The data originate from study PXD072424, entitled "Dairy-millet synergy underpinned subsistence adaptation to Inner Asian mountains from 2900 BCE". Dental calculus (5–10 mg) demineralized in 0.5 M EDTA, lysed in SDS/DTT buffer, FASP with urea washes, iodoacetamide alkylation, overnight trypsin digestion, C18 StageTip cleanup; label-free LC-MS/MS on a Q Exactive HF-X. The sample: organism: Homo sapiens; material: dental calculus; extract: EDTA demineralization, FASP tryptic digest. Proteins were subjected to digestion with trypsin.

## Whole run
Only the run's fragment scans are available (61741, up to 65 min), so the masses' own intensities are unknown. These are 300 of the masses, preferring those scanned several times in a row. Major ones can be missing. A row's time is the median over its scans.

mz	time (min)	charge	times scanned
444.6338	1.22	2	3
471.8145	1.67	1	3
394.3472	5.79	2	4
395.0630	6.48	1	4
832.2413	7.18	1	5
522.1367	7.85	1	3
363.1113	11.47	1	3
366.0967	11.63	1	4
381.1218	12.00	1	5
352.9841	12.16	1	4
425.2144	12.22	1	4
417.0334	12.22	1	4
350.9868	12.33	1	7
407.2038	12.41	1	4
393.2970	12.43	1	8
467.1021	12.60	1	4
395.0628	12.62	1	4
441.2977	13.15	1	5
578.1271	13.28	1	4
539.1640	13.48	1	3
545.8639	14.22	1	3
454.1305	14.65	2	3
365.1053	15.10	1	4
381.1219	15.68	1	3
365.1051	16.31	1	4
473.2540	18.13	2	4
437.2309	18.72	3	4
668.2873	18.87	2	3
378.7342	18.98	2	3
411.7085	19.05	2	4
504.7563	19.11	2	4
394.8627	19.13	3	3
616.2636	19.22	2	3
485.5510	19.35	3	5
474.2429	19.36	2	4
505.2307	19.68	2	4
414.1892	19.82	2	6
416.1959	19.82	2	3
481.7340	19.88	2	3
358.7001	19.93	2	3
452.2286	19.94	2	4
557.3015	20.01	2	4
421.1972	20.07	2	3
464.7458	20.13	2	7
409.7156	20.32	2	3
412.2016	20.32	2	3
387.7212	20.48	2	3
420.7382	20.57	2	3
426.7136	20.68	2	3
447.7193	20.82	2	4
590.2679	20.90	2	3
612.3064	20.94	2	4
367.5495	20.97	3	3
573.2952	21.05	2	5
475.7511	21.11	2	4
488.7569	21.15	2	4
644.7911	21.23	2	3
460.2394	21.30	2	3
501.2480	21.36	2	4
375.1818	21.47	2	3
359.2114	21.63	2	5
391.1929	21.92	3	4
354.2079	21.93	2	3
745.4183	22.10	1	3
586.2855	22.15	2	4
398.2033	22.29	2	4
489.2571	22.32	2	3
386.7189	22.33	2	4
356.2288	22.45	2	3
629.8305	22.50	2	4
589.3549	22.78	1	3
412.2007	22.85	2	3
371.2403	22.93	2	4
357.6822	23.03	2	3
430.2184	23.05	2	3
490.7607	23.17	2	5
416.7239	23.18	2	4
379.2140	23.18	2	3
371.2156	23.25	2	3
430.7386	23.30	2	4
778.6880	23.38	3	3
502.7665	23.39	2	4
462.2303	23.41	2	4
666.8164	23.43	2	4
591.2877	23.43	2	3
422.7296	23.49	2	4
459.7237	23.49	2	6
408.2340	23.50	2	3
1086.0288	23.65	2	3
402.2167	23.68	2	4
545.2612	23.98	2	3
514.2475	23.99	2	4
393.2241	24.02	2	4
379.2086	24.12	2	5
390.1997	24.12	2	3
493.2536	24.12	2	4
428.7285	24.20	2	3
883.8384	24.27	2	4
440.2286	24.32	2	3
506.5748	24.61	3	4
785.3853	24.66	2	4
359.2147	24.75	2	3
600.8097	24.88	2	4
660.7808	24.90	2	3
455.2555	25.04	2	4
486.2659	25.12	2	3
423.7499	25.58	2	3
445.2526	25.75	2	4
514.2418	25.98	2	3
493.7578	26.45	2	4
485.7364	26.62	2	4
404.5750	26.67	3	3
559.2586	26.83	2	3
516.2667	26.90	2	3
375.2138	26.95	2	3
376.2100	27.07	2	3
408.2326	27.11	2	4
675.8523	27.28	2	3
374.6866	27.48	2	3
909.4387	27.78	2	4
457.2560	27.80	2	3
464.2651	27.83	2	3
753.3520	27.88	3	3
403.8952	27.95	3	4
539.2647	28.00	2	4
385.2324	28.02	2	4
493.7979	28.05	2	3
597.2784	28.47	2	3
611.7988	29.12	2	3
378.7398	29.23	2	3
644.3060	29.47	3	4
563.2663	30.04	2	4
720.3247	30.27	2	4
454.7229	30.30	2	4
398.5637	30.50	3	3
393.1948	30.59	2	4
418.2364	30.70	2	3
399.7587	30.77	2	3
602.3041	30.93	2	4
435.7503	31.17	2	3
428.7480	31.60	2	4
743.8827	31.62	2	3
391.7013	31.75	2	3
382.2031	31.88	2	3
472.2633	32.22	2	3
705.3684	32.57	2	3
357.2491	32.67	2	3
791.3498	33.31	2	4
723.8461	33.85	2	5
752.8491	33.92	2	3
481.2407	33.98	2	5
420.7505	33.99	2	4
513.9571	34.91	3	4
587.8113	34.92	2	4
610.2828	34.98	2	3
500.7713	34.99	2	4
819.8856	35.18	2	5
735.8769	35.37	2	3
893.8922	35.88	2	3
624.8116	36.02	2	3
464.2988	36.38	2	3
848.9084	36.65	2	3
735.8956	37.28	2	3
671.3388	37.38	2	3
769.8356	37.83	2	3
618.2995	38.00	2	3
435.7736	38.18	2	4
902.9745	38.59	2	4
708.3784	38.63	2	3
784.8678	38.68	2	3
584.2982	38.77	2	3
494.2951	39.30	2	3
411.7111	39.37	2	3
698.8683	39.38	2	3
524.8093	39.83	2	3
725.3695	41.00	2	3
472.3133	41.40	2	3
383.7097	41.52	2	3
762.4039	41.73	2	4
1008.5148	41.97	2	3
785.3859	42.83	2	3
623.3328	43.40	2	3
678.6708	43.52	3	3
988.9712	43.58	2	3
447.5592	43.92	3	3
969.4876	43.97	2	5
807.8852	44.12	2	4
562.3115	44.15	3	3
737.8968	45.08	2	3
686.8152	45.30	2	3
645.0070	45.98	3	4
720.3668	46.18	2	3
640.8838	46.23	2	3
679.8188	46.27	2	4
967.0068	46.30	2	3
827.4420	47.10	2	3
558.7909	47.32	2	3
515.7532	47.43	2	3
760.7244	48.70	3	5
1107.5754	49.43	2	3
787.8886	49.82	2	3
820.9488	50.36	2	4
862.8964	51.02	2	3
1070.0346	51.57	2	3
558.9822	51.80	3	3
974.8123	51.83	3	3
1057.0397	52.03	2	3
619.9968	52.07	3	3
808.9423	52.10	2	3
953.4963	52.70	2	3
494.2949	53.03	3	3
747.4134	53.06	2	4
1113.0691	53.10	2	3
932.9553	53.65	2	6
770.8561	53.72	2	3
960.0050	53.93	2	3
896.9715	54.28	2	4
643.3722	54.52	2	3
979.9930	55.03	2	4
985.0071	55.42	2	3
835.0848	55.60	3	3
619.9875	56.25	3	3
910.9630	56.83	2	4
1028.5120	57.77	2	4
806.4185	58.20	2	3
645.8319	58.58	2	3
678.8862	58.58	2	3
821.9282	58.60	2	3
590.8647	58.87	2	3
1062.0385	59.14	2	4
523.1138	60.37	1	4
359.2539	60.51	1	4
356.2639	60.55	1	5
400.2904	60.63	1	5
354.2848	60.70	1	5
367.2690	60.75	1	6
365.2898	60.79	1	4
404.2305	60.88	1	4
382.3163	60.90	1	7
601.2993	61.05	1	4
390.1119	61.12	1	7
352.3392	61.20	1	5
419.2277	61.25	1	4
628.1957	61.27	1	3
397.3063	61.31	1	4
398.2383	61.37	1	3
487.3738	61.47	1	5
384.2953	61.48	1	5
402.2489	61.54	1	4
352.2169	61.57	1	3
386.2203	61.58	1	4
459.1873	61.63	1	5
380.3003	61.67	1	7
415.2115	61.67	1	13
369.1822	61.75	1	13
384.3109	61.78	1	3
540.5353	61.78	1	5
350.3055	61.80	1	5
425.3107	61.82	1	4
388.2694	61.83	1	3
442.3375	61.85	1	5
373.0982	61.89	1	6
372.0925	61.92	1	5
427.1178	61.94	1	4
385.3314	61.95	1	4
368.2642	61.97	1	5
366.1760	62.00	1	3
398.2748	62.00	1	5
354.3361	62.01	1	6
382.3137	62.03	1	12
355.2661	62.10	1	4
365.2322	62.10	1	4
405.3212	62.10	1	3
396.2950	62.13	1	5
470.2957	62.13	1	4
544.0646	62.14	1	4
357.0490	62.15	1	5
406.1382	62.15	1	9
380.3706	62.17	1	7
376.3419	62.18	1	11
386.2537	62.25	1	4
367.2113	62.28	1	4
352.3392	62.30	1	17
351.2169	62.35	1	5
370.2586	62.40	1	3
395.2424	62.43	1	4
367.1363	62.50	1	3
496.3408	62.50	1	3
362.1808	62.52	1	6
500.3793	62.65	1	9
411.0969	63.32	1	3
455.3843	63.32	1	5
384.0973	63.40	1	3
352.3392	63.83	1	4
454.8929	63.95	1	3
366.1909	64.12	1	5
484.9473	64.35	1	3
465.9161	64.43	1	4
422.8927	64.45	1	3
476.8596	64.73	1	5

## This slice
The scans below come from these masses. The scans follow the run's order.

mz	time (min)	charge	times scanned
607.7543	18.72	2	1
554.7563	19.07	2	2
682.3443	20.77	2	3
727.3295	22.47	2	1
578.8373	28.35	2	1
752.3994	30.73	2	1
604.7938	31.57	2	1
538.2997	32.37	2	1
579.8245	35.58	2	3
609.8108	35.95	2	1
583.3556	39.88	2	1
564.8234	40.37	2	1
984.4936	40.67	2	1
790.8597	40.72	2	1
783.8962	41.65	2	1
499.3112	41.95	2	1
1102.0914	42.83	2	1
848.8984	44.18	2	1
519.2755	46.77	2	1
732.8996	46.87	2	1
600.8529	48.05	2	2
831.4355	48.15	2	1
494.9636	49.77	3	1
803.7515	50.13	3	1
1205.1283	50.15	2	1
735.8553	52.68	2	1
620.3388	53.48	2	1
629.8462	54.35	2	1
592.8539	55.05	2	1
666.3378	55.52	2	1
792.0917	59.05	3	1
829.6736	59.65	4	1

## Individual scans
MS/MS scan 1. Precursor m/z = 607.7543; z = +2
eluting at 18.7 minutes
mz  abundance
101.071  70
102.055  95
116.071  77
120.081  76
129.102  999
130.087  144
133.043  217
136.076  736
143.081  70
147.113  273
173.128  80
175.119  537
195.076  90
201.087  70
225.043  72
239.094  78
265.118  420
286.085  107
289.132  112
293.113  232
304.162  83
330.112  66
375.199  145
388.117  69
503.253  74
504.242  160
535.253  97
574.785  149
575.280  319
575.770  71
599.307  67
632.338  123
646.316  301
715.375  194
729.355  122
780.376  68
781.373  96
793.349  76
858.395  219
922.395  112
Peaks accounted for: immonium E at 102.055; immonium Y at 136.076; int AA at 143.081; y1 at 175.119; int AE at 201.087; a2 at 265.118; b2 at 293.113; y2 at 304.162; y3 at 375.199; y4 at 504.242; y5 at 575.280; y6 at 646.316; y7-CH4SO at 729.355; y7 at 793.349; y8-CH4SO at 858.395; y8 at 922.395
Leading candidate: YEEM[Oxidation]AAEAER
Assignment confidence: 99%

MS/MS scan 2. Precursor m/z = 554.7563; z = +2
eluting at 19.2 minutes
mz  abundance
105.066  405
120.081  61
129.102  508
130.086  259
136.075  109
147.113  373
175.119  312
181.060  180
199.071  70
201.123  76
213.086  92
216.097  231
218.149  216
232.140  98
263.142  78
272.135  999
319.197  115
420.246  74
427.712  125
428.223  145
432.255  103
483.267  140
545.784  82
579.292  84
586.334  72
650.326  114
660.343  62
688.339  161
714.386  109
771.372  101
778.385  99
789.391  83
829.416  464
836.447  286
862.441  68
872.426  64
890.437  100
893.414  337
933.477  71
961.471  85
Peaks accounted for: y1 at 175.119; b2-NH3 at 199.071; b2 at 216.097; y2 at 232.140; y4 at 432.255; y5 at 579.292; y6 at 650.326; y8-CH4SO at 714.386; y8 at 778.385; y9-CH4SO at 829.416; y9 at 893.414
Leading candidate: SQDGAAM[Oxidation]SIGR
Assignment confidence: 99%

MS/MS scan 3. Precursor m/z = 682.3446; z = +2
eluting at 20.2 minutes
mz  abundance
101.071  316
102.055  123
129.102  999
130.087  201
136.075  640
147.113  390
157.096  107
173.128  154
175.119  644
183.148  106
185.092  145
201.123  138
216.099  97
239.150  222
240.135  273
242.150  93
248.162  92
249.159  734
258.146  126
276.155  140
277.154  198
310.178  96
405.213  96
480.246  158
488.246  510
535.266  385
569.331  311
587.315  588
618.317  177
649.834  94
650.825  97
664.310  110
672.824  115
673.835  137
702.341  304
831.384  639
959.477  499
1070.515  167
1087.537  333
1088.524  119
Peaks accounted for: immonium Q at 101.071; immonium E at 102.055; immonium Y at 136.075; int PS-CO at 157.096; y1 at 175.119; int PS at 185.092; int KE-H2O at 240.135; int IQ at 242.150; a2 at 249.159; int KE at 258.146; b2 at 277.154; b3 at 405.213; y8^2 at 480.246; y4 at 488.246; y9-H2O^2 at 535.266; y5 at 587.315; precursor-NH3^2 at 673.835; y6 at 702.341; y7 at 831.384; y8 at 959.477; y9-NH3 at 1070.515; y9 at 1087.537
Leading candidate: YIQKEDVPSER
Assignment confidence: 99%

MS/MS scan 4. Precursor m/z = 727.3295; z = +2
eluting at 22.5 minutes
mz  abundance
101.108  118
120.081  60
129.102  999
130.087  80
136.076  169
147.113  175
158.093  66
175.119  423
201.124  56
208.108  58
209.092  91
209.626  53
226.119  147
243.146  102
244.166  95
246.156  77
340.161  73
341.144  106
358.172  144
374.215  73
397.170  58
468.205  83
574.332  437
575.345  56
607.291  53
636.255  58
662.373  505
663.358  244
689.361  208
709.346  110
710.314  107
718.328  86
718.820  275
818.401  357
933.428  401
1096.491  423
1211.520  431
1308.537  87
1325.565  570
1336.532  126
Peaks accounted for: a1 at 101.108; immonium Y at 136.076; y1-NH3 at 158.093; y1 at 175.119; int SL at 201.124; b2-NH3 at 226.119; b2 at 243.146; y2 at 246.156; b3-H2O at 340.161; b3-NH3 at 341.144; b3 at 358.172; y3 at 374.215; y5 at 574.332; y6 at 689.361; precursor-H2O^2 at 718.328; precursor-NH3^2 at 718.820; y7 at 818.401; y8 at 933.428; y9 at 1096.491; y10 at 1211.520; y11-NH3 at 1308.537; y11 at 1325.565
Leading candidate: KNDYDEDSLQAR
Assignment confidence: 99%

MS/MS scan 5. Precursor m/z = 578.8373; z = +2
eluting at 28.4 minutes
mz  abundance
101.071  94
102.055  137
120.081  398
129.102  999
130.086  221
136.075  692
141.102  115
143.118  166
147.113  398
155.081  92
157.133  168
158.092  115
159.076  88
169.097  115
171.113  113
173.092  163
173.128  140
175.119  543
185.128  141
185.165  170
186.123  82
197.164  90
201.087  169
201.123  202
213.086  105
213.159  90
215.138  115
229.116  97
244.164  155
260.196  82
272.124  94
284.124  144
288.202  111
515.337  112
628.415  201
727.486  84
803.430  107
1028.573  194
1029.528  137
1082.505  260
Peaks accounted for: immonium E at 102.055; y1-NH3 at 158.092; b2-NH3 at 169.097; y1 at 175.119; b2 at 186.123; b3-NH3 at 284.124; y5 at 515.337; y6 at 628.415; y7 at 727.486; y10 at 1028.573
Leading candidate: KGDEVIVIAGR
Assignment confidence: 99%

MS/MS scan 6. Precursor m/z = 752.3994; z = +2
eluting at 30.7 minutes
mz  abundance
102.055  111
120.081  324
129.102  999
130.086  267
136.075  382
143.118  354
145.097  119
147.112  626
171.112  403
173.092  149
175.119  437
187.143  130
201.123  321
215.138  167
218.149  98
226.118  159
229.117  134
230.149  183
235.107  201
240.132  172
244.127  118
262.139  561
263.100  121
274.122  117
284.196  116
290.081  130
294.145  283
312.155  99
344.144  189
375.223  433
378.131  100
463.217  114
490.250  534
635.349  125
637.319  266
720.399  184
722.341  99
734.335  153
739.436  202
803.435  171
Peaks accounted for: immonium E at 102.055; y1-H2O at 129.102; y1-NH3 at 130.086; a2 at 143.118; y1 at 147.112; b2 at 171.112; y2-CH4SO at 230.149; b3 at 284.196; y2 at 294.145; precursor-CH4SO^2 at 720.399; y7-CH4SO at 739.436; y7 at 803.435
Leading candidate: AVLC[Carbamidomethyl]EKPIALDM[Oxidation]K
Assignment confidence: 90%

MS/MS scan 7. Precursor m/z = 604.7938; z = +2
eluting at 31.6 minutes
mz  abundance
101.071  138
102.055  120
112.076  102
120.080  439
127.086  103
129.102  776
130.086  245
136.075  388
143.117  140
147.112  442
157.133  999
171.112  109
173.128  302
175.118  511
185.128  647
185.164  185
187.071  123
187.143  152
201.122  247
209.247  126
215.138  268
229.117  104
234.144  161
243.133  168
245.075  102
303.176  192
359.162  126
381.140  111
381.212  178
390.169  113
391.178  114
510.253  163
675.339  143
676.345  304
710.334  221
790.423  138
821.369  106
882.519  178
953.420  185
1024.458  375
Peaks accounted for: immonium Q at 101.071; immonium E at 102.055; immonium F at 120.080; y1-H2O at 129.102; y1-NH3 at 130.086; y1 at 147.112; a2 at 157.133; b2 at 185.128; int AD at 187.071; y2 at 234.144; y3 at 381.212; y4 at 510.253; y6 at 710.334; y7-NH3 at 821.369; y8 at 953.420; y9 at 1024.458
Leading candidate: ALADQAEEFSK
Assignment confidence: 99%

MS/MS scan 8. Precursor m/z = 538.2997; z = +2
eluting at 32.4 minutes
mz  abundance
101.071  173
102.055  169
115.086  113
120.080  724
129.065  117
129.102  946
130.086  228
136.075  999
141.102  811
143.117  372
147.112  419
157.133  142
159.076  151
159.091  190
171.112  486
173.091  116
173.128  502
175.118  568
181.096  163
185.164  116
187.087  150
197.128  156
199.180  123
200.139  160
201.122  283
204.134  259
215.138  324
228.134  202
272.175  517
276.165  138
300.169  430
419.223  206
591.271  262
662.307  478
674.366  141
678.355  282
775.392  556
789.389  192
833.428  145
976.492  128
Peaks accounted for: immonium Q at 101.071; immonium F at 120.080; y1-H2O at 129.102; y1-NH3 at 130.086; a2 at 143.117; y1 at 147.112; b2 at 171.112; y2 at 204.134; y7 at 678.355; y8-NH3 at 789.389
Leading candidate: VAVQGFGNVGK
Assignment confidence: 90%

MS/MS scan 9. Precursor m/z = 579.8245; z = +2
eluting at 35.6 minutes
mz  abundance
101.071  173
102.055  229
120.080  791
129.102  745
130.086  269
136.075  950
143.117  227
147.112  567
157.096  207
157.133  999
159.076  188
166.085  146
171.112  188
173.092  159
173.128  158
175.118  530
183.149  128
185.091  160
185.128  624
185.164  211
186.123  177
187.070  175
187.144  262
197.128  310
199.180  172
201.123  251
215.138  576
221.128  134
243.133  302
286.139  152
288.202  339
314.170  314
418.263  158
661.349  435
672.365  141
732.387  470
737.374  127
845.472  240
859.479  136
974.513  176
Peaks accounted for: immonium E at 102.055; y1-H2O at 129.102; y1-NH3 at 130.086; y1 at 147.112; a2 at 157.133; b2 at 185.128; b3 at 314.170; y4 at 418.263; y7 at 661.349; y8 at 732.387; y9 at 845.472; y10 at 974.513
Leading candidate: AIELAGGELGTK
Assignment confidence: 99%

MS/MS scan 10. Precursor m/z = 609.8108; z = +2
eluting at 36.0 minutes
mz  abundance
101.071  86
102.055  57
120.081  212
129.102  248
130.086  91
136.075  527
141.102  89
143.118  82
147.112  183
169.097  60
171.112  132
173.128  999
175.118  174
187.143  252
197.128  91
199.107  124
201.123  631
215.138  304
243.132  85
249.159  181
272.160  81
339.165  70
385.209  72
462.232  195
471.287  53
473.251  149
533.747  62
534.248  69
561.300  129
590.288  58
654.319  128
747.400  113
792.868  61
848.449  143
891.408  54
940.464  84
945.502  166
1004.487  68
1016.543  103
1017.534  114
Peaks accounted for: immonium E at 102.055; y1-H2O at 129.102; y1-NH3 at 130.086; y1 at 147.112; a2 at 187.143; b2-H2O at 197.128; b2 at 215.138; y5 at 534.248; y8 at 891.408; b9-H2O at 940.464; y9 at 1004.487
Leading candidate: TLIELDGTDNK
Assignment confidence: 80%

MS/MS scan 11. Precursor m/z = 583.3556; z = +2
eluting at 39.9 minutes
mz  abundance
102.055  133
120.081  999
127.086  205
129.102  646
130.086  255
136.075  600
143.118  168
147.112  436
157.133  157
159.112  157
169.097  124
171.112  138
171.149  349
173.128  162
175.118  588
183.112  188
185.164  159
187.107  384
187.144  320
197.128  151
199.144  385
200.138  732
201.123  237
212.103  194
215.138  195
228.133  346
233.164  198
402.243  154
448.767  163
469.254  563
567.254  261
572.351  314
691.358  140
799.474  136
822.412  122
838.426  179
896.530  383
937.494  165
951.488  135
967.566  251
Peaks accounted for: a2 at 171.149; y1 at 175.118; b2 at 199.144; int AVG at 228.133; y4 at 402.243; y9^2 at 448.767; y6 at 572.351; y8 at 799.474; y9 at 896.530; y10 at 967.566
Leading candidate: VVAPNLGIAVGR
Assignment confidence: 99%

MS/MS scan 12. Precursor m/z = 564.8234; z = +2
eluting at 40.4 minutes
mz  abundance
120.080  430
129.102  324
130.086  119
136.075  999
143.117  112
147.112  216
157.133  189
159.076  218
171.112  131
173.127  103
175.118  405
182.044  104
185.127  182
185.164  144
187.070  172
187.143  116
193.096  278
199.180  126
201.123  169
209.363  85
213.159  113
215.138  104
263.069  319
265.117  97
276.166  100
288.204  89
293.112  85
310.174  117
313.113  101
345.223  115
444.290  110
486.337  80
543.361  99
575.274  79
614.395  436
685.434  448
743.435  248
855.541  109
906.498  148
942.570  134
Peaks accounted for: a2 at 159.076; y1 at 175.118; b2 at 187.070; y2 at 288.204; b4-H2O at 313.113; y4 at 486.337; y5 at 614.395; y6 at 685.434; y8 at 855.541; y9 at 942.570
Leading candidate: DASGIAQVVIR
Assignment confidence: 99%

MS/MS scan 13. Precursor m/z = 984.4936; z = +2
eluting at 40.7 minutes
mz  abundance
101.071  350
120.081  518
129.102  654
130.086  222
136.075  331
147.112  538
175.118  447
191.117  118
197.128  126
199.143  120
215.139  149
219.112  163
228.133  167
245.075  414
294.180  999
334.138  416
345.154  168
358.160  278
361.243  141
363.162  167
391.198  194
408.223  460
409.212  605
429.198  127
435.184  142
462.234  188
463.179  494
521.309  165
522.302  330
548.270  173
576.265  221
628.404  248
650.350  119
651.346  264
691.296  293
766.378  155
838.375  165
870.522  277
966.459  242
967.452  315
Peaks accounted for: immonium Q at 101.071; immonium F at 120.081; y1-H2O at 129.102; y1-NH3 at 130.086; y1 at 147.112; b3-H2O at 345.154; y3 at 361.243; b3 at 363.162; b4 at 462.234; y6 at 628.404
Leading candidate: FSQVFSTADDNQPAVTIK
Assignment confidence: 60%

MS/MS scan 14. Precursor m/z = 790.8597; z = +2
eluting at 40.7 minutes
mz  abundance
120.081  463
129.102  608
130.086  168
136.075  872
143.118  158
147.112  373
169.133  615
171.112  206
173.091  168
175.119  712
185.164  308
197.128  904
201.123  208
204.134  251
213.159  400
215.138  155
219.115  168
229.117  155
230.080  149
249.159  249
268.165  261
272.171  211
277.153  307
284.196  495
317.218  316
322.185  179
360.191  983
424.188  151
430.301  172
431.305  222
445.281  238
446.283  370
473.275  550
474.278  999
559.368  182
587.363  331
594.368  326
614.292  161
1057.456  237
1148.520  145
Peaks accounted for: immonium F at 120.081; immonium Y at 136.075; y1 at 175.119; a2 at 249.159; b2 at 277.153; y2 at 322.185; b3-CH4SO at 360.191; b3 at 424.188; y4 at 614.292; y9 at 1057.456
Leading candidate: IYM[Oxidation]VGAEADYEFR via the M+1 peak
Assignment confidence: 99%

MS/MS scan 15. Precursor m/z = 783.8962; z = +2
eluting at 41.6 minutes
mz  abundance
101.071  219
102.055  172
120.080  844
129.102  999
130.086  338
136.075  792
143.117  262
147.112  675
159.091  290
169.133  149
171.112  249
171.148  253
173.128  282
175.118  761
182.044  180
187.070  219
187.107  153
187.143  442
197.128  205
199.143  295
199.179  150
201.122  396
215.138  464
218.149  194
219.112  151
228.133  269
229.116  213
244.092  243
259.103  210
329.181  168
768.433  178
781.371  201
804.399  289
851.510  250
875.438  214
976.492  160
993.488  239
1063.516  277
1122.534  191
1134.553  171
Peaks accounted for: immonium E at 102.055; immonium F at 120.080; y1 at 175.118; a2 at 187.143; b2-H2O at 197.128; b2 at 215.138; y7 at 804.399; y8 at 875.438; y9 at 976.492; y10 at 1063.516; y11 at 1134.553
Leading candidate: TIFAASTAGAIVC[Carbamidomethyl]ER
Assignment confidence: 99%

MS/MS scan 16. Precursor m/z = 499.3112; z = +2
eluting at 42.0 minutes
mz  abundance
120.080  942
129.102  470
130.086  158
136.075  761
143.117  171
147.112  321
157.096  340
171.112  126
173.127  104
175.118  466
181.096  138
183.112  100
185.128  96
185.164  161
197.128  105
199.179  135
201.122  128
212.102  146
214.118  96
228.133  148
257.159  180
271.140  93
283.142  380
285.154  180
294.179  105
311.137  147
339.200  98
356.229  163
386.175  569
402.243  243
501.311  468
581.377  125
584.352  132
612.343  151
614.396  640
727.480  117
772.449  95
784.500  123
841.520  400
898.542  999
Peaks accounted for: a2 at 129.102; int GL-CO at 143.117; b2 at 157.096; int GL at 171.112; y1 at 175.118; b3 at 214.118; int NL at 228.133; b4 at 271.140; int GGGL at 285.154; y3 at 402.243; y4 at 501.311; y5 at 614.396; y6 at 727.480; y7 at 784.500; y8 at 841.520; y9 at 898.542
Leading candidate: VGGGLLVNLR
Assignment confidence: 99%

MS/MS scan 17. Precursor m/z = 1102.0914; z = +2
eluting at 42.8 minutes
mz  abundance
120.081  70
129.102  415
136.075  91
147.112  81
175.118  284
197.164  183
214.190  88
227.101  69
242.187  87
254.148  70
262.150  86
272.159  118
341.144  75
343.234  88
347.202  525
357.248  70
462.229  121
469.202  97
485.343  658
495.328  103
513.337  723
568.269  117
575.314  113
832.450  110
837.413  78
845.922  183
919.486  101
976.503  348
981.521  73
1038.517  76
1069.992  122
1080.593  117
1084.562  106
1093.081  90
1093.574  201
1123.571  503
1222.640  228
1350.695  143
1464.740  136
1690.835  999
Peaks accounted for: -
Leading candidate: unassigned

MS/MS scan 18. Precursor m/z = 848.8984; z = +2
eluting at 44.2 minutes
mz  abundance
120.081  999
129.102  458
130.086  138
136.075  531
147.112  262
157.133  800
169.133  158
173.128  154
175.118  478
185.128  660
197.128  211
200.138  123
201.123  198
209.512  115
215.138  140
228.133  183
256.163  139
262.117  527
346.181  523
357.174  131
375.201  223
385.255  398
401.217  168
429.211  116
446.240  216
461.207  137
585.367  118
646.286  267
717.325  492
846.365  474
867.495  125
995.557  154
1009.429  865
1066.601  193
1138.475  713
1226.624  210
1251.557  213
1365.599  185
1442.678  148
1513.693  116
Peaks accounted for: immonium F at 120.081; immonium Y at 136.075; a2 at 157.133; y1 at 175.118; b2 at 185.128; int NL-CO at 200.138; int NL at 228.133; int FN at 262.117; y3 at 346.181; int NLE at 357.174; int IFN at 375.201; b4-NH3 at 429.211; b4 at 446.240; y4 at 461.207; y6 at 646.286; y7 at 717.325; y8 at 846.365; y9 at 1009.429; y10 at 1138.475; y11 at 1251.557; y12 at 1365.599
Leading candidate: AIFNLEYEANADNGR
Assignment confidence: 99%

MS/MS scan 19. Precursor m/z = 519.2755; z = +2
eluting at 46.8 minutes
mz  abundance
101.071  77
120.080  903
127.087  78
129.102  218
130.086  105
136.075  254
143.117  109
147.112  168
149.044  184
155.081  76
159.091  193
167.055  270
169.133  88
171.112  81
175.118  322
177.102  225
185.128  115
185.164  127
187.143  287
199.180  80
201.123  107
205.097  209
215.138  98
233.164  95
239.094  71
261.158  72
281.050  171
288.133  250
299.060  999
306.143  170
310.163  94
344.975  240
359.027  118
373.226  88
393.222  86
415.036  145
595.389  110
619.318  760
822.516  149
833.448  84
Peaks accounted for: immonium F at 120.080; y1 at 175.118; a2 at 177.102; b2 at 205.097; b3-H2O at 288.133; b3 at 306.143; y5^2 at 310.163; y3 at 393.222; y5 at 619.318; y7 at 833.448
Leading candidate: GFTIPEAFR
Assignment confidence: 70%

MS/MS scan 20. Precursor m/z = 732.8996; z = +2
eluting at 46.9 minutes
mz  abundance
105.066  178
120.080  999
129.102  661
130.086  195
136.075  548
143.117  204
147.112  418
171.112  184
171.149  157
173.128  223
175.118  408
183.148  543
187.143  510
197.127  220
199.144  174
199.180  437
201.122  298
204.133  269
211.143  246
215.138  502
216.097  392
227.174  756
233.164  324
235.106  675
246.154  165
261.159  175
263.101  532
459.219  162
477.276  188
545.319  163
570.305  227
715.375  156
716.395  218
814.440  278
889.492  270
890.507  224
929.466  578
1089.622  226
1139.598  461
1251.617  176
Peaks accounted for: immonium F at 120.080; y1-H2O at 129.102; y1-NH3 at 130.086; y1 at 147.112; y2 at 204.133; a2 at 235.106; b2 at 263.101; b4-H2O at 459.219; y8 at 889.492
Leading candidate: DFITVTDKDLLGK
Assignment confidence: 99%

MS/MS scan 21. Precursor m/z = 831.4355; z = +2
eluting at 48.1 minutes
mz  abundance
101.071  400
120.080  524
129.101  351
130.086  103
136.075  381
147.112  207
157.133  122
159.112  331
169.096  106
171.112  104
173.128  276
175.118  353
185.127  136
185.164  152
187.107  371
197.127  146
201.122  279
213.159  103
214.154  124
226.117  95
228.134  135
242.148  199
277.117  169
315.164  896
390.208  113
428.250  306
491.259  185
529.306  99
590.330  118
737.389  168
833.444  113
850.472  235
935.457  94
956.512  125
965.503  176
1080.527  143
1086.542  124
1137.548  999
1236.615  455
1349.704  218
Peaks accounted for: immonium F at 120.080; a2 at 173.128; y1 at 175.118; b2 at 201.122; y5 at 529.306; y10 at 1086.542
Leading candidate: TVFEVDVDEVGPSLR
Assignment confidence: 90%

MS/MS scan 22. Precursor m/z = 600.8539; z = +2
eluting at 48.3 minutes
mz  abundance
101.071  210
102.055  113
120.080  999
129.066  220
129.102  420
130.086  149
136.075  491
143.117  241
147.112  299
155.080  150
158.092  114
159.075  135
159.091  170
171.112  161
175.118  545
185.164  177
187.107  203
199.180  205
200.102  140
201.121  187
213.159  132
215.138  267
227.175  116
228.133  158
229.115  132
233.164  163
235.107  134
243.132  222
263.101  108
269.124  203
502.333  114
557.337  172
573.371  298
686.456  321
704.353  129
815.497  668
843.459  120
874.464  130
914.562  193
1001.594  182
Peaks accounted for: a2 at 101.071; immonium E at 102.055; b2 at 129.066; y1-NH3 at 158.092; y1 at 175.118; b3 at 200.102; b4-H2O at 269.124; y4 at 502.333; y5 at 573.371; y6 at 686.456; y7 at 815.497; y8 at 914.562; y9 at 1001.594
Leading candidate: GAASVEIATLLR
Assignment confidence: 99%

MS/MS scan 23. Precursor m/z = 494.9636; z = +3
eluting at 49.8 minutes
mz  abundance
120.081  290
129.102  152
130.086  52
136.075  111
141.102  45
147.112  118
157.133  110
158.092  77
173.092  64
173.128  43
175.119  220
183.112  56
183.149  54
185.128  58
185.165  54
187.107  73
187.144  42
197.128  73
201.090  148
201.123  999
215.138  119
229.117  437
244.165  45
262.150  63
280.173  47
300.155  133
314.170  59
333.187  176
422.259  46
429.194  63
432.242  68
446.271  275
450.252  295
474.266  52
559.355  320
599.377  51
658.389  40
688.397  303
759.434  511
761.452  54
Peaks accounted for: y1-H2O at 129.102; y1-NH3 at 130.086; y1 at 147.112; a2 at 173.128; b2-H2O at 183.112; b2 at 201.123; y5 at 599.377
Leading candidate: ISN[Deamidated]VKDLLPLLEK
Assignment confidence: 30%

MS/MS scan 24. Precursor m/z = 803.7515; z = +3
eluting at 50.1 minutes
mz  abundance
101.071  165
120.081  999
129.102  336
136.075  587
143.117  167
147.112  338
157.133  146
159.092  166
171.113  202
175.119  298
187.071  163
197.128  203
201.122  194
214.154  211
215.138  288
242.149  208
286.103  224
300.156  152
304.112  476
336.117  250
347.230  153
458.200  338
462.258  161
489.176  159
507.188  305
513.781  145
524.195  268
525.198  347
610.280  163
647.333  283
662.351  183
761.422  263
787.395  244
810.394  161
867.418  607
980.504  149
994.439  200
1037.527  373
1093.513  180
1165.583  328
Peaks accounted for: a1 at 101.071; immonium F at 120.081; y1-H2O at 129.102; immonium Y at 136.075; int LG-CO at 143.117; y1 at 147.112; int LG at 171.113; a2 at 214.154; b2 at 242.149; y4 at 462.258; y6 at 647.333; y7 at 810.394; y8 at 867.418; y9 at 980.504; y10 at 1037.527; y12 at 1165.583
Leading candidate: QIAASVGTQLGAFGAGLGYGQSEVK
Assignment confidence: 90%

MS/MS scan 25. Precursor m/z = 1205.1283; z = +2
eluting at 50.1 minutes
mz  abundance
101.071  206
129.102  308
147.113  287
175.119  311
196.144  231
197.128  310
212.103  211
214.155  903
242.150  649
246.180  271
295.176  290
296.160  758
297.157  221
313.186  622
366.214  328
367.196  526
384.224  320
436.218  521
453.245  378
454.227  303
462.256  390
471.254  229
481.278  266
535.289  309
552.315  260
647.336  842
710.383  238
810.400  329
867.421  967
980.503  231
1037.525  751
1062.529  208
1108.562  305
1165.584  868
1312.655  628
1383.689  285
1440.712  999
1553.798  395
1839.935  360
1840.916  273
Same neutral mass as scan 24, at another charge and at about the same time. Recurring here: scan 24's y1, y4, y6, y7, y8, y9, y10 and y12.
Peaks accounted for: a1 at 101.071; y1-H2O at 129.102; y1 at 147.113; a2 at 214.155; b2 at 242.150; y2 at 246.180; b3-H2O at 295.176; b3-NH3 at 296.160; b3 at 313.186; b4-H2O at 366.214; b4-NH3 at 367.196; b4 at 384.224; b5-H2O at 453.245; b5-NH3 at 454.227; y4 at 462.256; b5 at 471.254; b6-H2O at 552.315; y6 at 647.336; b8-H2O at 710.383; y7 at 810.400; y8 at 867.421; y9 at 980.503; y10 at 1037.525; y11 at 1108.562; y12 at 1165.584; y13 at 1312.655; y14 at 1383.689; y15 at 1440.712; y16 at 1553.798; y19 at 1839.935
Leading candidate: QIAASVGTQLGAFGAGLGYGQSEVK
Assignment confidence: 99%

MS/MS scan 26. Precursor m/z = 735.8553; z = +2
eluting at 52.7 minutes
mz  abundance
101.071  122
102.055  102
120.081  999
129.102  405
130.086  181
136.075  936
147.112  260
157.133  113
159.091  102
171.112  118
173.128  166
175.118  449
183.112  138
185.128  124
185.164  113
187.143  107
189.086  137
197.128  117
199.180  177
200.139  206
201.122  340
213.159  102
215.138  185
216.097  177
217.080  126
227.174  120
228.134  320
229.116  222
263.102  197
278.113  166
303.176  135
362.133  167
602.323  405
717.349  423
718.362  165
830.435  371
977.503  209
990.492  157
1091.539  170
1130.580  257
Peaks accounted for: immonium Q at 101.071; immonium E at 102.055; immonium F at 120.081; immonium Y at 136.075; int GL at 171.112; y1 at 175.118; a2 at 189.086; int LD-CO at 201.122; b2 at 217.080; int LD at 229.116; int YN at 278.113; y2 at 303.176; b3-H2O at 362.133; y5 at 602.323; y6 at 717.349; y7 at 830.435; y8 at 977.503; y9 at 1091.539
Leading candidate: DTYNFLDGLEQR
Assignment confidence: 90%

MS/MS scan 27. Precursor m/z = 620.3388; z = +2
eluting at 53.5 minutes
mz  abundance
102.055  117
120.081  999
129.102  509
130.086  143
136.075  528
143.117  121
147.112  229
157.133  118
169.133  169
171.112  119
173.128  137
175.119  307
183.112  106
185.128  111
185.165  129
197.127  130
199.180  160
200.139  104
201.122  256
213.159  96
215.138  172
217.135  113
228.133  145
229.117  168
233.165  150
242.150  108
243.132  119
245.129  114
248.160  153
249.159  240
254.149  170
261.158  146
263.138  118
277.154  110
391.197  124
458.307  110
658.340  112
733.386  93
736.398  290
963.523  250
Peaks accounted for: immonium Y at 136.075; y1 at 175.119; a2 at 249.159; b2 at 277.154; b3 at 391.197; y4 at 458.307; y6 at 736.398; y8 at 963.523
Leading candidate: IYNIYDIIGR
Assignment confidence: 99%

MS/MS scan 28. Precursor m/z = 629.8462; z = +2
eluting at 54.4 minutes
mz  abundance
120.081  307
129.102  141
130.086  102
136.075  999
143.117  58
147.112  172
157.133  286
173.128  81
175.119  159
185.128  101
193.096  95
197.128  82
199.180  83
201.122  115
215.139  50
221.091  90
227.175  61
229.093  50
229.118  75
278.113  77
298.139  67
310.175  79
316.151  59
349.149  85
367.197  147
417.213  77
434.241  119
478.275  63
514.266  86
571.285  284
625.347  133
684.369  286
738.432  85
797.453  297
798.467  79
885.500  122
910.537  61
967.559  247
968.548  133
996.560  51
Peaks accounted for: immonium F at 120.081; y1-H2O at 129.102; y1-NH3 at 130.086; immonium Y at 136.075; y1 at 147.112; int GY-CO at 193.096; int LL-CO at 199.180; int GY at 221.091; int LL at 227.175; int GYG at 278.113; y2 at 310.175; b4 at 349.149; y3 at 367.197; y4 at 514.266; y5 at 571.285; y6 at 684.369; y7 at 797.453; y8 at 910.537; y9 at 967.559
Leading candidate: AGYGLLLGFGYK
Assignment confidence: 99%

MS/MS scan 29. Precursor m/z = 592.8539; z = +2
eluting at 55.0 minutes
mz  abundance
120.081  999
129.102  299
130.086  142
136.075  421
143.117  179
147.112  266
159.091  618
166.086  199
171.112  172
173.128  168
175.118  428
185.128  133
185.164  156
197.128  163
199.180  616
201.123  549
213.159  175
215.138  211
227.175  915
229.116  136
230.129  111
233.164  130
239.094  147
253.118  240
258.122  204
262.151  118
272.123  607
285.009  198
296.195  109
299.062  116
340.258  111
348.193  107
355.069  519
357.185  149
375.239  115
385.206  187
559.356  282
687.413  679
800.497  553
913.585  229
Peaks accounted for: y1 at 175.118; y2 at 262.151; b3 at 272.123; y3 at 375.239; b4 at 385.206; y5 at 559.356; y6 at 687.413; y7 at 800.497; y8 at 913.585
Leading candidate: GDVLIQALLSR
Assignment confidence: 99%

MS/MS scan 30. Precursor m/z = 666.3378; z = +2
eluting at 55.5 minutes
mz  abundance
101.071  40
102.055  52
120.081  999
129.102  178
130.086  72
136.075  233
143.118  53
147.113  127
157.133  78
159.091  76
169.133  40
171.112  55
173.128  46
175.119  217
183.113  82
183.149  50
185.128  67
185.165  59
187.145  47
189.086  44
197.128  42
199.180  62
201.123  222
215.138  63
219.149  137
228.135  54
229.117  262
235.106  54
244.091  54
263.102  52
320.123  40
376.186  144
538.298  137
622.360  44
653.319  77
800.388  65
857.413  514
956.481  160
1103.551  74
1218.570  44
Peaks accounted for: immonium F at 120.081; immonium Y at 136.075; y1 at 175.119; a2 at 201.123; b2 at 229.117; int DF-CO at 235.106; int DF at 263.102; int GFD at 320.123; b3 at 376.186; y4 at 538.298; y5 at 653.319; y6 at 800.388; y7 at 857.413; y8 at 956.481; y9 at 1103.551; y10 at 1218.570
Leading candidate: LDFVGFDIYSR
Assignment confidence: 99%

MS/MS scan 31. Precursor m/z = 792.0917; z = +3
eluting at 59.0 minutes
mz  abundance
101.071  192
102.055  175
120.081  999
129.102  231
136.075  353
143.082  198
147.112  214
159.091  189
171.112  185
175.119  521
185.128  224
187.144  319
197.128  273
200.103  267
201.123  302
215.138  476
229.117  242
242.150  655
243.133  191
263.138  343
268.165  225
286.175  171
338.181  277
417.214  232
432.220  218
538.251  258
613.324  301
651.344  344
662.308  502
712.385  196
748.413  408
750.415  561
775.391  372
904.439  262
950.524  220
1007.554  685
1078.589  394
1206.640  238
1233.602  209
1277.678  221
Peaks accounted for: immonium Q at 101.071; immonium E at 102.055; immonium Y at 136.075; b2 at 143.082; int AV at 171.112; y1 at 175.119; int LA at 185.128; int AQ at 200.103; int SI at 201.123; int IE-CO at 215.138; int EV at 229.117; b3 at 242.150; int IE at 243.133; y2 at 338.181; y4 at 538.251; b6 at 613.324; y5 at 651.344; b7 at 712.385; y6 at 750.415; y8 at 950.524; y9 at 1007.554; y10 at 1078.589; y11 at 1206.640; y12 at 1277.678
Leading candidate: AAVIEEVSAQVAQAGSIVLAEYR
Assignment confidence: 99%

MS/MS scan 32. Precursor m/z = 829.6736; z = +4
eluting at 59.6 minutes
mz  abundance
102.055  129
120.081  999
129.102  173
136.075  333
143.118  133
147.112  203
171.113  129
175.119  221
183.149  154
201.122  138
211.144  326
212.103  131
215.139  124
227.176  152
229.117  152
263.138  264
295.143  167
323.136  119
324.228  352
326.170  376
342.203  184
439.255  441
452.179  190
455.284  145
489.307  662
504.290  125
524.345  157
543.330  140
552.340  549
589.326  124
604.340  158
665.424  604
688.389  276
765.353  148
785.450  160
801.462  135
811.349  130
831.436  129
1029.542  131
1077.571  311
Peaks accounted for: immonium E at 102.055; immonium F at 120.081; y1-H2O at 129.102; a2 at 143.118; y1 at 147.112; b2 at 171.113; int PN[Deamidated]L at 326.170; int IVE at 342.203; int ELIV at 455.284; y5 at 589.326; y6 at 688.389; y7 at 801.462; y19^2 at 1077.571
Leading candidate: GLSTGLGDEGGFAPN[Deamidated]LDSNREALELIVEAIEK
Assignment confidence: 25%
Close rivals: GLSTGLGDEGGFAPNLDSN[Deamidated]REALELIVEAIEK (25%); GLSTGLGDEGGFAPNLDSNREALELIVEAIEK via the M+1 peak (5%)

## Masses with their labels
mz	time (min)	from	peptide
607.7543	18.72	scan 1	YEEM[Oxidation]AAEAER
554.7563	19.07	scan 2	SQDGAAM[Oxidation]SIGR
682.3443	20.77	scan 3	YIQKEDVPSER
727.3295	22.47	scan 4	KNDYDEDSLQAR
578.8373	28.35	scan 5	KGDEVIVIAGR
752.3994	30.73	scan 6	AVLC[Carbamidomethyl]EKPIALDM[Oxidation]K
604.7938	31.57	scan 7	ALADQAEEFSK
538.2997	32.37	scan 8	VAVQGFGNVGK
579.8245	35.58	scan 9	AIELAGGELGTK
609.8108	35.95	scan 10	TLIELDGTDNK (uncertain)
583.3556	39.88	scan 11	VVAPNLGIAVGR
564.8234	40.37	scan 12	DASGIAQVVIR
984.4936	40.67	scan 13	FSQVFSTADDNQPAVTIK (uncertain)
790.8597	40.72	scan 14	IYM[Oxidation]VGAEADYEFR via the M+1 peak
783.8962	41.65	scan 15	TIFAASTAGAIVC[Carbamidomethyl]ER
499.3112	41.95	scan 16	VGGGLLVNLR
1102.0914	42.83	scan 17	unknown
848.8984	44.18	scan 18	AIFNLEYEANADNGR
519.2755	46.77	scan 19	GFTIPEAFR (uncertain)
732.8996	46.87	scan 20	DFITVTDKDLLGK
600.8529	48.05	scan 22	GAASVEIATLLR
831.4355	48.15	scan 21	TVFEVDVDEVGPSLR
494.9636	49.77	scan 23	ISN[Deamidated]VKDLLPLLEK (only a guess)
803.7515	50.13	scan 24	QIAASVGTQLGAFGAGLGYGQSEVK
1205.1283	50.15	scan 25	QIAASVGTQLGAFGAGLGYGQSEVK
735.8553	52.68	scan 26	DTYNFLDGLEQR
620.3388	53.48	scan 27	IYNIYDIIGR
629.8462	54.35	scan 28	AGYGLLLGFGYK
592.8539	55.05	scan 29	GDVLIQALLSR
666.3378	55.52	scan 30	LDFVGFDIYSR
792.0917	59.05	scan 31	AAVIEEVSAQVAQAGSIVLAEYR
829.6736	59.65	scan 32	GLSTGLGDEGGFAPN[Deamidated]LDSNREALELIVEAIEK (only a guess)